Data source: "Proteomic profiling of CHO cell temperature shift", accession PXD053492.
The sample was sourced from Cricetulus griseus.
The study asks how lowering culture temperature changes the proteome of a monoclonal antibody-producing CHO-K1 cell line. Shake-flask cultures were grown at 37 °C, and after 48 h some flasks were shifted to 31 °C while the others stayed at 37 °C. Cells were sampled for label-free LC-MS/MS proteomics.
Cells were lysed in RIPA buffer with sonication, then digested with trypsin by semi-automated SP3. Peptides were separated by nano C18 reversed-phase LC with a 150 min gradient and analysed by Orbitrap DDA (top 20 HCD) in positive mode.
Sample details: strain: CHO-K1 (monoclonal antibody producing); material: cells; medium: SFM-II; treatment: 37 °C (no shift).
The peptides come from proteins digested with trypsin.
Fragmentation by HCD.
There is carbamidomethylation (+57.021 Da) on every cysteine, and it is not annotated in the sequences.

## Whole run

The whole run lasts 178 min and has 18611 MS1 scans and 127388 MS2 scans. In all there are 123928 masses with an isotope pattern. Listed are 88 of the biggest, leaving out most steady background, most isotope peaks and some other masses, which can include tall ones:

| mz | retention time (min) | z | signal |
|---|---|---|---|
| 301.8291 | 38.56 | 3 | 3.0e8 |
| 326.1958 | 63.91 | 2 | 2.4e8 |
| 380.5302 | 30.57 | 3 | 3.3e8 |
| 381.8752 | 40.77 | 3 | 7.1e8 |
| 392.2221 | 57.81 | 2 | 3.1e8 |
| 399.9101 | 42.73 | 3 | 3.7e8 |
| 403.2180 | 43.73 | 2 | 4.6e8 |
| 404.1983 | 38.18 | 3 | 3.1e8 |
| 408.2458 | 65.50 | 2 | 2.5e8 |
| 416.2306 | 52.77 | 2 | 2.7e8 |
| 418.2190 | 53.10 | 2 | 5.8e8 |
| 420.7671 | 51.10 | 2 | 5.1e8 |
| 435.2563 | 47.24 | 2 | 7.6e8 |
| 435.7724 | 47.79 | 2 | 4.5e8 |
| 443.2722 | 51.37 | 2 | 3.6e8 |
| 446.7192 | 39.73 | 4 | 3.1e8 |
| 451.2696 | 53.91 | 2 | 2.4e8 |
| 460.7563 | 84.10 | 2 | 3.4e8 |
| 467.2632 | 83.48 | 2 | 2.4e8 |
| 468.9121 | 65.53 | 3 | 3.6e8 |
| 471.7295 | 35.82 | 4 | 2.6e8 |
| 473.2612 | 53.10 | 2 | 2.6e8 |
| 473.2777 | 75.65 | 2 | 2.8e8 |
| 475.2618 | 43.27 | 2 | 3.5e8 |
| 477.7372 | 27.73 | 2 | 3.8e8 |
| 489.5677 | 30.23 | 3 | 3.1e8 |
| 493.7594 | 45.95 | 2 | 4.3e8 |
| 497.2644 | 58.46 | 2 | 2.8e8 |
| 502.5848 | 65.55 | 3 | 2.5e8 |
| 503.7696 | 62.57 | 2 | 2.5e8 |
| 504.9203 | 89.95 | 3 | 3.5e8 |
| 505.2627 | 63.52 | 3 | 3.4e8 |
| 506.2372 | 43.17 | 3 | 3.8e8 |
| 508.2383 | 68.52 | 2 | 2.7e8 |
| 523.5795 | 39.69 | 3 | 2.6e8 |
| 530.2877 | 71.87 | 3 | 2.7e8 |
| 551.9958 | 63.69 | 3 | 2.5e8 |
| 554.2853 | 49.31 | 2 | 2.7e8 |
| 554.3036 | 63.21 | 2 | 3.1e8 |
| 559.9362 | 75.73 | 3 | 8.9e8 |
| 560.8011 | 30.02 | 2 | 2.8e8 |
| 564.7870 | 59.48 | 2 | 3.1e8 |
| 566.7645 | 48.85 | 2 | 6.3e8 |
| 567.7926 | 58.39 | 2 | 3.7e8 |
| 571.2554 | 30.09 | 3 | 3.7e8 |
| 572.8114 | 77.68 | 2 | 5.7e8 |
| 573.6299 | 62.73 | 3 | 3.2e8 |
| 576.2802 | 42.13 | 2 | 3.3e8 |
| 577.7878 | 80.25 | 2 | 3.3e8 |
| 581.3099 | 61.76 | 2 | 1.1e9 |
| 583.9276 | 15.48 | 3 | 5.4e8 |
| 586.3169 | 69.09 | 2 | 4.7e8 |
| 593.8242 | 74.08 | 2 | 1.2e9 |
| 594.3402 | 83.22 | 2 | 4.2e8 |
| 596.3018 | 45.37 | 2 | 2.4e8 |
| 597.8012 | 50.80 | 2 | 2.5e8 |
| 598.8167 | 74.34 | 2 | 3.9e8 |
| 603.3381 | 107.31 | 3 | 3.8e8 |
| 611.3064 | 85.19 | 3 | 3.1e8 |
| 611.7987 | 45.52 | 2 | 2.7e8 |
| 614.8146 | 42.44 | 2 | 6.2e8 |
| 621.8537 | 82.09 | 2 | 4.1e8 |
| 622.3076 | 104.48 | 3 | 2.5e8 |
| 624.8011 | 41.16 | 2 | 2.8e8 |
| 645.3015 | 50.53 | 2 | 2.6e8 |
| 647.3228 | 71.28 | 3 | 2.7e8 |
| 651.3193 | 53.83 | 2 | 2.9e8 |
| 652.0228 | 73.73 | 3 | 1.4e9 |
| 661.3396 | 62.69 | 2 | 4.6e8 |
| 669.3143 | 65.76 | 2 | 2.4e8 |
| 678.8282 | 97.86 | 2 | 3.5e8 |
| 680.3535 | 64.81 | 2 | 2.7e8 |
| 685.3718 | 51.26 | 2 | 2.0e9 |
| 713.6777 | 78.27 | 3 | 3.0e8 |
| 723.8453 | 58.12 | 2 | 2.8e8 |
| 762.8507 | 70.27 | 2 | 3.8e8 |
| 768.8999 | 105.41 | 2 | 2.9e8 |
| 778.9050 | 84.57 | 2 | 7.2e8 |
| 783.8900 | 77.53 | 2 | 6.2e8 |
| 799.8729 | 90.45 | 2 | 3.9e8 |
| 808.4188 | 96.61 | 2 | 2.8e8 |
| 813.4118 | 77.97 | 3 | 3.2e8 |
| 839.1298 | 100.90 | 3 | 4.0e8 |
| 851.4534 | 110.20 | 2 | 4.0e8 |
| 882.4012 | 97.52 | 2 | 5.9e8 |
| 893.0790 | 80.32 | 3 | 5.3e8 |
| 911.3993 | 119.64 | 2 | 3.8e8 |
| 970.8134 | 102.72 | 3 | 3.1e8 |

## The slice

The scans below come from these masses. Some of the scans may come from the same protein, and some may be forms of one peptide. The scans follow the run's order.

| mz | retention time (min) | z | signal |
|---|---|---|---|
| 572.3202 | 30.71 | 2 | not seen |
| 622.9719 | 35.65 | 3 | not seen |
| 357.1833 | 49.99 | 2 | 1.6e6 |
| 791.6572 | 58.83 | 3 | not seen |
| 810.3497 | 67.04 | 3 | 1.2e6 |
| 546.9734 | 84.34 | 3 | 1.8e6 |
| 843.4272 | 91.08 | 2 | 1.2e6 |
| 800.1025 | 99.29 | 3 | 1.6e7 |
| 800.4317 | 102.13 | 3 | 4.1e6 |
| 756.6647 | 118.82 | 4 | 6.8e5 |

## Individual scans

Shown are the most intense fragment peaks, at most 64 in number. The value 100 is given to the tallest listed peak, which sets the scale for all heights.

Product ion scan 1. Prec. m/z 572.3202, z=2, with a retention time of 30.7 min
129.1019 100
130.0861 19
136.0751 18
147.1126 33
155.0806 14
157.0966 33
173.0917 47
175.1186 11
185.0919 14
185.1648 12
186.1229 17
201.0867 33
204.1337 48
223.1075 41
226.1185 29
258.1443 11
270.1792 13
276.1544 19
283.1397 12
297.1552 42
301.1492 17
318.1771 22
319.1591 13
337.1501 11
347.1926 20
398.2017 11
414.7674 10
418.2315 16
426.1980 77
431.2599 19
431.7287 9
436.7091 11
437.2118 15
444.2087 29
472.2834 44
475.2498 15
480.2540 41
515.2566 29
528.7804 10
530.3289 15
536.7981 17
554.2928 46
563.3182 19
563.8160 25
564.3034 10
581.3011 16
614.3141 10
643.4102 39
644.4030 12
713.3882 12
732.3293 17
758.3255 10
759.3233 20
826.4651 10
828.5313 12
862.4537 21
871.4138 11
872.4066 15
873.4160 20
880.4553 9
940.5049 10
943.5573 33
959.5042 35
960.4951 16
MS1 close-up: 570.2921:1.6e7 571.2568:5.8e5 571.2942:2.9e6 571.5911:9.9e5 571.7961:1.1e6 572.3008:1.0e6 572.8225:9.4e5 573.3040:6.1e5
Peak identities:
* 147.1126 = y1
* 530.3289 = y5
* 643.4102 = y6
* 258.1443 = b2
* 444.2087 = b4
* 614.3141 = b6
* 129.1019 = y1-H2O
* 130.0861 = y1-NH3
* 426.1980 = b4-H2O
* 563.3182 = parent-H2O++
* 563.8160 = parent-H2O++ 13C
Candidate sequences:
#1 KEEGGLKGTPK (0.65)

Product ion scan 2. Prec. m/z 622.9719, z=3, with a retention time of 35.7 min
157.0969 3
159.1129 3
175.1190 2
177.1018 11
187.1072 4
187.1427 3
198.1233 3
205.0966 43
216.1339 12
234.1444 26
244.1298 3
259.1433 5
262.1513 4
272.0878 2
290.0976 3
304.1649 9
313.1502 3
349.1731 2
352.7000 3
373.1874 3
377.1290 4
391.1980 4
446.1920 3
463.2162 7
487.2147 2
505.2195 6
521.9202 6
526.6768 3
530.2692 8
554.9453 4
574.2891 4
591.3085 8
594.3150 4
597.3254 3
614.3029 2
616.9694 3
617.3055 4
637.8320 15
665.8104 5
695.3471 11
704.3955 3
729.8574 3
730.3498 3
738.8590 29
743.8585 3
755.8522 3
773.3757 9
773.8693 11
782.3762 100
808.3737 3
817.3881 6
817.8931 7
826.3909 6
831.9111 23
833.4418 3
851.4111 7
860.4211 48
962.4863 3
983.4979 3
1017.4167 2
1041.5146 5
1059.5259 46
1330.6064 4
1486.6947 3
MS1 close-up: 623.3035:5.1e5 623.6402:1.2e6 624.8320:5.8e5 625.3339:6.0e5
Peak identities:
* 234.1444 = y2
* 349.1731 = y3
* 463.2162 = y4
* 591.3085 = y5
* 704.3955 = y6
* 352.7000 = y6++
* 833.4418 = y7
* 962.4863 = y8
* 1059.5259 = y9
* 530.2692 = y9++
* 594.3150 = y10++
* 637.8320 = y11++
* 695.3471 = y12++
* 738.8590 = y13++
* 782.3762 = y14++
* 521.9202 = y14+++
* 831.9111 = y15++
* 554.9453 = y15+++
* 860.4211 = y16++
* 205.0966 = b2
* 304.1649 = b3
* 391.1980 = b4
* 817.3881 = b15++
* 216.1339 = y2-H2O
* 446.1920 = y4-NH3
* 1041.5146 = y9-H2O
* 729.8574 = y13-H2O++
* 730.3498 = y13-NH3++
* 773.3757 = y14-H2O++
* 773.8693 = y14-NH3++
* 851.4111 = y16-H2O++
* 373.1874 = b4-H2O
* 177.1018 = a2
* 616.9694 = parent-H2O+++
* 157.0969 = internal GV
* 159.1129 = internal VS-CO
* 187.1072 = internal VS
* 244.1298 = internal GVS
* 272.0878 = internal SSD-H2O
* 290.0976 = internal SSD
* 377.1290 = internal SSDS
* 597.3254 = internal PEEIK
* 617.3055 = parent-H2O+++ 13C
* 817.8931 = b15++ 13C
Candidate sequences:
#1 FGVSSDSKPEEIKNDSK (0.99)

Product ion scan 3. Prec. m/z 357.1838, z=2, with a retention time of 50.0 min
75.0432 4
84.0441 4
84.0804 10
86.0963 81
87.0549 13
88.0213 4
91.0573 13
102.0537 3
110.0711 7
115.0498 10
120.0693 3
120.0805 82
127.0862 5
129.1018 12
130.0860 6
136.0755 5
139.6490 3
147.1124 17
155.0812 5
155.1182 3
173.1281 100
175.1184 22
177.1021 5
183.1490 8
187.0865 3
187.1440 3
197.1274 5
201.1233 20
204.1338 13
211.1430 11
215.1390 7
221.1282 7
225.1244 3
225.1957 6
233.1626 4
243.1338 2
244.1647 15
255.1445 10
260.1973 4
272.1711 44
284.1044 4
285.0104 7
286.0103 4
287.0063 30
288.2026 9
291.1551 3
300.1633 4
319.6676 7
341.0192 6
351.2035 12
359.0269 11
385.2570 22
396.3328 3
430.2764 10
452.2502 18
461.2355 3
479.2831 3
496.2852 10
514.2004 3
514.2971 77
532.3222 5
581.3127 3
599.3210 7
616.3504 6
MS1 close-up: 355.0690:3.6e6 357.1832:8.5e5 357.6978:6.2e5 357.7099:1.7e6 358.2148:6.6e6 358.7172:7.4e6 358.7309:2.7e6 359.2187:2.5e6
Peak identities:
* 147.1124 = y1
* 204.1338 = y2
* 351.2035 = y3
* 452.2502 = y4
* 599.3210 = y5
* 300.1633 = y5++
* 115.0498 = b2
* 129.1018 = y1-H2O
* 130.0860 = y1-NH3
* 581.3127 = y5-H2O
* 291.1551 = y5-H2O++
* 319.6676 = y6-H2O++
* 87.0549 = a2
* 84.0804 = imm. K-NH3
* 120.0805 = imm. F
Candidate sequences:
#1 GGFTFGK (0.99)

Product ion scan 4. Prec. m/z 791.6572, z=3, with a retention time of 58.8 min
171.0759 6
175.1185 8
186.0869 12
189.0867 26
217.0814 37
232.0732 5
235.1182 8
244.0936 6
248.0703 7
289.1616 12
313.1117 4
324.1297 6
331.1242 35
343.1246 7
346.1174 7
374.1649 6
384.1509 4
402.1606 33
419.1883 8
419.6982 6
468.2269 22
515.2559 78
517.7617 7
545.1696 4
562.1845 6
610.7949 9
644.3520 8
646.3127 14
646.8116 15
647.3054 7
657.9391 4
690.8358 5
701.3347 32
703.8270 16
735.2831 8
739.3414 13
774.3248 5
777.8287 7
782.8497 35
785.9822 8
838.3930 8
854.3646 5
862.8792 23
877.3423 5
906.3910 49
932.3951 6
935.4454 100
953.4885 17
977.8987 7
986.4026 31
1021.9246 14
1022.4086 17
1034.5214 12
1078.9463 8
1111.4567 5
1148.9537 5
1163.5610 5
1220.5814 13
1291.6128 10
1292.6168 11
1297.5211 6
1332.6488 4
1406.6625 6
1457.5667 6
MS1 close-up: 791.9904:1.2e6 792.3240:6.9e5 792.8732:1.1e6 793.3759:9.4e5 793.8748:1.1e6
Peak identities:
* 175.1185 = y1
* 289.1616 = y2
* 515.2559 = y4
* 701.3347 = y5
* 838.3930 = y6
* 419.6982 = y6++
* 935.4454 = y7
* 468.2269 = y7++
* 1034.5214 = y8
* 517.7617 = y8++
* 1163.5610 = y9
* 1220.5814 = y10
* 610.7949 = y10++
* 1291.6128 = y11
* 646.3127 = y11++
* 703.8270 = y12++
* 739.3414 = y13++
* 782.8497 = y14++
* 862.8792 = y15++
* 906.3910 = y16++
* 986.4026 = y17++
* 1021.9246 = y18++
* 1078.9463 = y19++
* 217.0814 = b2
* 331.1242 = b3
* 402.1606 = b4
* 562.1845 = b5
* 854.3646 = y15-NH3++
* 977.8987 = y17-NH3++
* 313.1117 = b3-H2O
* 384.1509 = b4-H2O
* 545.1696 = b5-NH3
* 189.0867 = a2
* 374.1649 = a4
* 785.9822 = parent-NH3+++
* 186.0869 = internal NA
* 232.0732 = internal AC
* 235.1182 = internal PH
* 244.0936 = internal EN
* 248.0703 = internal CS
* 346.1174 = internal NAC
* 646.8116 = y11++ 13C
* 1292.6168 = y11 13C
Candidate sequences:
#1 SENACSCSADAGEVPHWPENR (0.99)

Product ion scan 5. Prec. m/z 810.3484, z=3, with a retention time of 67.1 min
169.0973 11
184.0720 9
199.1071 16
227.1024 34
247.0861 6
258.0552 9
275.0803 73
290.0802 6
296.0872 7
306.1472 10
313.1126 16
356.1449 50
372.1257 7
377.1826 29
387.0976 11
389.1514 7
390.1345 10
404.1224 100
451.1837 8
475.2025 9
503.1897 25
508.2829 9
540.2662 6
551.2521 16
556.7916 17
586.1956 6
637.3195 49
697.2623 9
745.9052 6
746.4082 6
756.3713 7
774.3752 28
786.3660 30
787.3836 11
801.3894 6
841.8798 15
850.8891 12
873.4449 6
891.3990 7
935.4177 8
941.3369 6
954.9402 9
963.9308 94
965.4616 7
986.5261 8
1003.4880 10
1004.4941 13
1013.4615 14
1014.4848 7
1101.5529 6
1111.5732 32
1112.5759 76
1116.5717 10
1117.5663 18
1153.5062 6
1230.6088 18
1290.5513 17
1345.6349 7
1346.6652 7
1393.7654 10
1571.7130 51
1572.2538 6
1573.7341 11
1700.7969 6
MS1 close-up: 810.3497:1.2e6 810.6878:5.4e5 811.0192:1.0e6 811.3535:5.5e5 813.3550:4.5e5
Peak identities:
* 540.2662 = y4
* 637.3195 = y5
* 774.3752 = y6
* 873.4449 = y7
* 986.5261 = y8
* 1101.5529 = y9
* 1230.6088 = y10
* 1345.6349 = y11
* 1571.7130 = y13
* 786.3660 = y13++
* 850.8891 = y14++
* 963.9308 = y16++
* 1013.4615 = y17++
* 275.0803 = b2
* 404.1224 = b3
* 503.1897 = b4
* 756.3713 = y6-H2O
* 841.8798 = y14-H2O++
* 954.9402 = y16-H2O++
* 258.0552 = b2-NH3
* 387.0976 = b3-NH3
* 247.0861 = a2
* 199.1071 = internal PT
* 227.1024 = internal PE
* 290.0802 = internal CE
* 356.1449 = internal PEE
* 389.1514 = internal CEV
* 586.1956 = internal PEDED
* 697.2623 = internal PEEPED
Candidate sequences:
#1 NCEVPEEPEDEDLVHPTYEK (0.99)

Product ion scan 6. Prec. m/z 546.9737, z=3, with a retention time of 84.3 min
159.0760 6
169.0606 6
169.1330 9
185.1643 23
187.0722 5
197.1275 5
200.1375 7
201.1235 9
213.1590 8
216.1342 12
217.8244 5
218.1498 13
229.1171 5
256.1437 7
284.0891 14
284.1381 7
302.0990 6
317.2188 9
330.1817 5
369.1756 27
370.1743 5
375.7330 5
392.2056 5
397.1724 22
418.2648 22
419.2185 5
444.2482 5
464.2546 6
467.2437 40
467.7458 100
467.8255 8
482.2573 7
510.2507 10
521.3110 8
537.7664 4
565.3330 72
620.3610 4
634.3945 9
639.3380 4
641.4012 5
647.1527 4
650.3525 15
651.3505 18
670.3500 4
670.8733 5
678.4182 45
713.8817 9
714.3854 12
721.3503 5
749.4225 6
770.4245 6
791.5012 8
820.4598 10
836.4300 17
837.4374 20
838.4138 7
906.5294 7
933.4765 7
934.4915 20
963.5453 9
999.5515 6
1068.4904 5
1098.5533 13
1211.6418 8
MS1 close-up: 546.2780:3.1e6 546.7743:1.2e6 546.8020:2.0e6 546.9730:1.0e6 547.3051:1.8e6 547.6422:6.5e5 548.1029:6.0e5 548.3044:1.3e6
Peak identities:
* 634.3945 = y5
* 749.4225 = y6
* 820.4598 = y7
* 1098.5533 = y9
* 1211.6418 = y10
* 713.8817 = y12++
* 770.4245 = y13++
* 213.1590 = b2
* 185.1643 = a2
* 714.3854 = y12++ 13C
Candidate sequences:
#1 VISKLDYADFQIVK (0.90)

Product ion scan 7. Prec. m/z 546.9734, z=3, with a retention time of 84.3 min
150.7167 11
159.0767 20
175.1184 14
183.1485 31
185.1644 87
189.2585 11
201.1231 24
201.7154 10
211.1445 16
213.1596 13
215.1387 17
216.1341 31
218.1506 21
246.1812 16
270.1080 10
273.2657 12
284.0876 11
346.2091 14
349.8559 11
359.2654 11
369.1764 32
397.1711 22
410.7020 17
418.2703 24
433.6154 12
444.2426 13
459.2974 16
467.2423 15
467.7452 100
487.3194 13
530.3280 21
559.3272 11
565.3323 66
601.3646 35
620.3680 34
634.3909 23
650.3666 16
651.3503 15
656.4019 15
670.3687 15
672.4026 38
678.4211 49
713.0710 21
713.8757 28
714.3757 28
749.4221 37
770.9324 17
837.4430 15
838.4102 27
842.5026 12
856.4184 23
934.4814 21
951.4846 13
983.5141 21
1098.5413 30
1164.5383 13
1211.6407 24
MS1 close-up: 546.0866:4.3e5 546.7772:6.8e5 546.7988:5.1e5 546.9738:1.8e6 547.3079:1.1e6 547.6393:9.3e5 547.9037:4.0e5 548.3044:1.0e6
The same precursor as scan 6 and at about the same time. The peaks in common include that scan's b2, y5, y6, y9, y10 and y12++.
Peak identities:
* 246.1812 = y2
* 359.2654 = y3
* 487.3194 = y4
* 634.3909 = y5
* 749.4221 = y6
* 983.5141 = y8
* 1098.5413 = y9
* 1211.6407 = y10
* 670.3687 = y11++
* 713.8757 = y12++
* 213.1596 = b2
* 656.4019 = b6
* 185.1644 = a2
* 444.2426 = internal SKLD
* 714.3757 = y12++ 13C
Candidate sequences:
#1 VISKLDYADFQIVK (0.99)

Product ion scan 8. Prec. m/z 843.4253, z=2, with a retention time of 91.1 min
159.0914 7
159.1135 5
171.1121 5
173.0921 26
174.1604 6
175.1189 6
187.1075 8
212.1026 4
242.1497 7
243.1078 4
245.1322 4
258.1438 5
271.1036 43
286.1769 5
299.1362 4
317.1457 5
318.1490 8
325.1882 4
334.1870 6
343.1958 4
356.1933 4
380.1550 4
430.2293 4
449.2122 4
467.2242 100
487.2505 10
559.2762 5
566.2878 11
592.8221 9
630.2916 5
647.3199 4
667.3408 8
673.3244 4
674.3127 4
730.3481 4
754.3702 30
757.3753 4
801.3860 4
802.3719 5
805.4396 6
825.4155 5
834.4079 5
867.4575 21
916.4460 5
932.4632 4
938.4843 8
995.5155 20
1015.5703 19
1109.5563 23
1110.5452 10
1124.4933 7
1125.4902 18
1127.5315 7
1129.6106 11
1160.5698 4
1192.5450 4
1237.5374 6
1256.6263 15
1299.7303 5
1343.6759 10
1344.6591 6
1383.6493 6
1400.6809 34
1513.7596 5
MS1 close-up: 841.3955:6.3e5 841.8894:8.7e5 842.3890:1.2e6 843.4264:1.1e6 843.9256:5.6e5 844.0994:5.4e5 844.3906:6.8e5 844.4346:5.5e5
Peak identities:
* 271.1036 = y2
* 467.2242 = y4
* 566.2878 = y5
* 667.3408 = y6
* 754.3702 = y7
* 867.4575 = y8
* 995.5155 = y10
* 1109.5563 = y11
* 1256.6263 = y12
* 1400.6809 = y14
* 1513.7596 = y15
* 173.0921 = b2
* 286.1769 = b3
* 343.1958 = b4
* 430.2293 = b5
* 449.2122 = y4-H2O
* 1383.6493 = y14-NH3
* 325.1882 = b4-H2O
* 673.3244 = b7-H2O
* 674.3127 = b7-NH3
* 730.3481 = b8-H2O
* 801.3860 = b9-H2O
* 802.3719 = b9-NH3
* 171.1121 = internal IG
* 242.1497 = internal AIG
* 243.1078 = internal NGA
* 258.1438 = internal IGS
* 334.1870 = internal PVH
* 356.1933 = internal NGAL
Candidate sequences:
#1 TAIGSFNGALSTVPVHD (0.99)

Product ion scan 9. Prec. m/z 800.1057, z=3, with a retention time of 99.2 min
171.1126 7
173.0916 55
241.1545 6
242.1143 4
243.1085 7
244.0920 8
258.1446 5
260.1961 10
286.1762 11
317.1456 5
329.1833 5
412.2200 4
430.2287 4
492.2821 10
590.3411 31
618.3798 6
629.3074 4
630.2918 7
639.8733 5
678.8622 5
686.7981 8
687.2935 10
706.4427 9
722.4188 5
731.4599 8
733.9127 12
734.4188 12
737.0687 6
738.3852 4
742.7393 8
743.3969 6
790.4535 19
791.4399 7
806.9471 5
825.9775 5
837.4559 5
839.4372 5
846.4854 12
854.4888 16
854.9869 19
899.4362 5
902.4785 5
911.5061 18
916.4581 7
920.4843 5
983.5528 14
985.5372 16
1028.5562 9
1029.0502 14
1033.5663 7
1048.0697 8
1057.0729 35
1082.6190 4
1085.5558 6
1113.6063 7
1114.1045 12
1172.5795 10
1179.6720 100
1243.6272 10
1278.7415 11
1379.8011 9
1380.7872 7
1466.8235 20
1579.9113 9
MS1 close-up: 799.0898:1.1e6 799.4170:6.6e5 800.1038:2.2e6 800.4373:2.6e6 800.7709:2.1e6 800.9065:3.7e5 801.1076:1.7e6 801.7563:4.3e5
Relative to scan 8, the neutral mass is about 712.46 Da heavier. The peaks in common include that scan's b2, b3 and b5. Shifted by that mass: scan 8's y2 to 983.5528 (y9 here), y4 to 1179.6720 (y11 here), y5 to 1278.7415 (y12 here), y6 to 1379.8011 (y13 here), y7 to 1466.8235 (y14 here).
Peak identities:
* 260.1961 = y2
* 618.3798 = y6
* 731.4599 = y7
* 846.4854 = y8
* 983.5528 = y9
* 492.2821 = y9++
* 1082.6190 = y10
* 1179.6720 = y11
* 590.3411 = y11++
* 1278.7415 = y12
* 639.8733 = y12++
* 1379.8011 = y13
* 1466.8235 = y14
* 733.9127 = y14++
* 1579.9113 = y15
* 790.4535 = y15++
* 825.9775 = y16++
* 854.4888 = y17++
* 911.5061 = y18++
* 1028.5562 = y20++
* 1057.0729 = y21++
* 1113.6063 = y22++
* 742.7393 = y22+++
* 173.0916 = b2
* 286.1762 = b3
* 430.2287 = b5
* 1048.0697 = y21-H2O++
* 412.2200 = b5-H2O
* 171.1126 = internal IG
* 243.1085 = internal NGA
* 258.1446 = internal IGS
* 329.1833 = internal AIGS
* 734.4188 = y14++ 13C
* 854.9869 = y17++ 13C
* 1029.0502 = y20++ 13C
* 1114.1045 = y22++ 13C
Candidate sequences:
#1 TAIGSFNGALSTVPVHDLGTTVIK (0.99)

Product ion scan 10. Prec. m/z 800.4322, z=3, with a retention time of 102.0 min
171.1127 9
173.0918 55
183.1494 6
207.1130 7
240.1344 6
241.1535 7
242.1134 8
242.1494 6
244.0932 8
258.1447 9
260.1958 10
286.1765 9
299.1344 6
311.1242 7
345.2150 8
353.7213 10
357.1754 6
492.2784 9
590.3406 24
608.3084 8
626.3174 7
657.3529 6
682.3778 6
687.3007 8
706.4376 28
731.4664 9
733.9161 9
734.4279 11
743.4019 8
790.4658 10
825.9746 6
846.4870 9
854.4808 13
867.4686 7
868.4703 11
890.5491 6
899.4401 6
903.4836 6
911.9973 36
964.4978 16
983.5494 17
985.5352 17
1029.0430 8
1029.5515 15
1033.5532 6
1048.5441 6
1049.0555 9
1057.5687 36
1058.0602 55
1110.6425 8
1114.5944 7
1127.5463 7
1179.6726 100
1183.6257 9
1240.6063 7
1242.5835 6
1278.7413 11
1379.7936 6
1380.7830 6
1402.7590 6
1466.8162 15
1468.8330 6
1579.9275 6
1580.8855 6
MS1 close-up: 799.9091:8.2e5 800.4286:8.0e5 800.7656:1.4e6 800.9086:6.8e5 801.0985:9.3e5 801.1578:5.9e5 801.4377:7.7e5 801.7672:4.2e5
Compared with scan 9, this peptide measures about 0.98 Da heavier. Recurring here: that scan's y12, y13, y14, y14++, y15, y15++, y16++ and y17++. Moved by the same mass, divided by the ion's charge: scan 9's y18++ to 911.9973, y20++ to 1029.0430, y21++ to 1057.5687.
Peak identities:
* 260.1958 = y2
* 731.4664 = y7
* 846.4870 = y8
* 983.5494 = y9
* 492.2784 = y9++
* 1179.6726 = y11
* 590.3406 = y11++
* 1278.7413 = y12
* 1379.7936 = y13
* 1466.8162 = y14
* 733.9161 = y14++
* 1579.9275 = y15
* 790.4658 = y15++
* 825.9746 = y16++
* 854.4808 = y17++
* 911.9973 = y18++
* 985.5352 = y19++
* 1029.0430 = y20++
* 1057.5687 = y21++
* 173.0918 = b2
* 286.1765 = b3
* 903.4836 = y18-NH3++
* 1048.5441 = y21-H2O++
* 1049.0555 = y21-NH3++
* 171.1127 = internal IG
* 240.1344 = internal IGS-H2O
* 242.1494 = internal AIG
* 244.0932 = internal N(deam)GA
* 258.1447 = internal IGS
* 357.1754 = internal N(deam)GAL
* 1029.5515 = y20++ 13C
Candidate sequences:
#1 TAIGSFN(deam)GALSTVPVHDLGTTVIK (0.99)

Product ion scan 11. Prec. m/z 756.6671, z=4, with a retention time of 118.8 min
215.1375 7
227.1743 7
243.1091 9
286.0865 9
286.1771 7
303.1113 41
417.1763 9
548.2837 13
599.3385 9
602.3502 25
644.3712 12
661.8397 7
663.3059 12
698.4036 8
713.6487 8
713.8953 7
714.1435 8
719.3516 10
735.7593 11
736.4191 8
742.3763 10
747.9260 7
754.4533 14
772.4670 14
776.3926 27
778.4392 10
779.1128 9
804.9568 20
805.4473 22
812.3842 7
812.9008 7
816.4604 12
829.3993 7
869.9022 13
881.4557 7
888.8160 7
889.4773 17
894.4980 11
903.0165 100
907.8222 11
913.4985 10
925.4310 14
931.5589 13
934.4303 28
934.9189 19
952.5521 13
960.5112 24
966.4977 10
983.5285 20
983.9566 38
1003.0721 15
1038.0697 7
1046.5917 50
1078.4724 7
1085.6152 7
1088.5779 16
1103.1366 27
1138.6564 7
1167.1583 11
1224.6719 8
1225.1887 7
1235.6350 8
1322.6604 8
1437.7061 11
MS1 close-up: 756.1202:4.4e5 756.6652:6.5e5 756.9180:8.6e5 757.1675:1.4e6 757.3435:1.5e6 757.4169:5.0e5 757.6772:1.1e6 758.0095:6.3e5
Against scan 9, the neutral mass is about 625.34 Da heavier. Shared peaks include that scan's b3. Moved by the same mass, divided by the ion's charge: that scan's y9++ to 804.9568 (y14++ here), y11++ to 903.0165 (y16++ here), y12++ to 952.5521 (y17++ here), y14++ to 1046.5917 (y19++ here), y15++ to 1103.1366 (y20++ here).
Peak identities:
* 644.3712 = y5
* 772.4670 = y6
* 736.4191 = y13++
* 804.9568 = y14++
* 903.0165 = y16++
* 602.3502 = y16+++
* 952.5521 = y17++
* 1003.0721 = y18++
* 1046.5917 = y19++
* 1103.1366 = y20++
* 735.7593 = y20+++
* 1138.6564 = y21++
* 1167.1583 = y22++
* 778.4392 = y22+++
* 816.4604 = y23+++
* 894.4980 = y25+++
* 913.4985 = y26+++
* 713.6487 = y27++++
* 286.1771 = b3
* 907.8222 = b27+++
* 754.4533 = y6-H2O
* 1038.0697 = y19-NH3++
* 243.1091 = internal NGA
* 713.8953 = y27++++ 13C
* 714.1435 = y27++++ 13C2
Candidate sequences:
#1 TAIGSFNGALSTVPVHDLGTTVIKEVLQR (0.99)
Looks chimeric with: NGMVEDWDSFQAILDHTYK [z=3] - b3 303.1113, y4 548.2837, y5 663.3059, y6 776.3926, y7 889.4773, y8 960.5112, y9 1088.5779, y10 1235.6350, y12 1437.7061

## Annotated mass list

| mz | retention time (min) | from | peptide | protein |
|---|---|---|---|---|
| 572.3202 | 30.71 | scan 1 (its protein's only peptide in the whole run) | KEEGGLKGTPK (uncertain) | Nexmif, if the peptide is right (rests on one peptide) |
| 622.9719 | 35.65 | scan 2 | FGVSSDSKPEEIKNDSK | Nup153 |
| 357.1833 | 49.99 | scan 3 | GGFTFGK | Nup153 |
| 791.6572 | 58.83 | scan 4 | SENACSCSADAGEVPHWPENR | Nup153 |
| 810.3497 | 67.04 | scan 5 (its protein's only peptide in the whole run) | NCEVPEEPEDEDLVHPTYEK | Protein dopey-2 (G3HXN0) (rests on one peptide) |
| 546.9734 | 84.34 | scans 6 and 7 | VISKLDYADFQIVK | Acylphosphatase (A0A8C2QMP2) |
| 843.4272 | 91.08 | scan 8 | TAIGSFNGALSTVPVHD | Acetyl-CoA acetyltransferase, cytosolic (G3HGP4) |
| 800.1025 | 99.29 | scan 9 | TAIGSFNGALSTVPVHDLGTTVIK | Acetyl-CoA acetyltransferase, cytosolic (G3HGP4) |
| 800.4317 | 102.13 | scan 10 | TAIGSFN(deam)GALSTVPVHDLGTTVIK | Acetyl-CoA acetyltransferase, cytosolic (G3HGP4) |
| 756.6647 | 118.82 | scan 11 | TAIGSFNGALSTVPVHDLGTTVIKEVLQR | Acetyl-CoA acetyltransferase, cytosolic (G3HGP4) |

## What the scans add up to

- Scans 2, 3 and 4: 3 peptides of Nuclear pore complex protein Nup153 (Nup153, A0A8C2MQX2). These scans cover residues 62-82, 951-967 and 1070-1076 of its 1466 residues.
- Scans 8, 9, 10 and 11: 3 peptides of Acetyl-CoA acetyltransferase, cytosolic (LOC100760000, G3HGP4). These scans cover residues 16-44 of its 397 residues.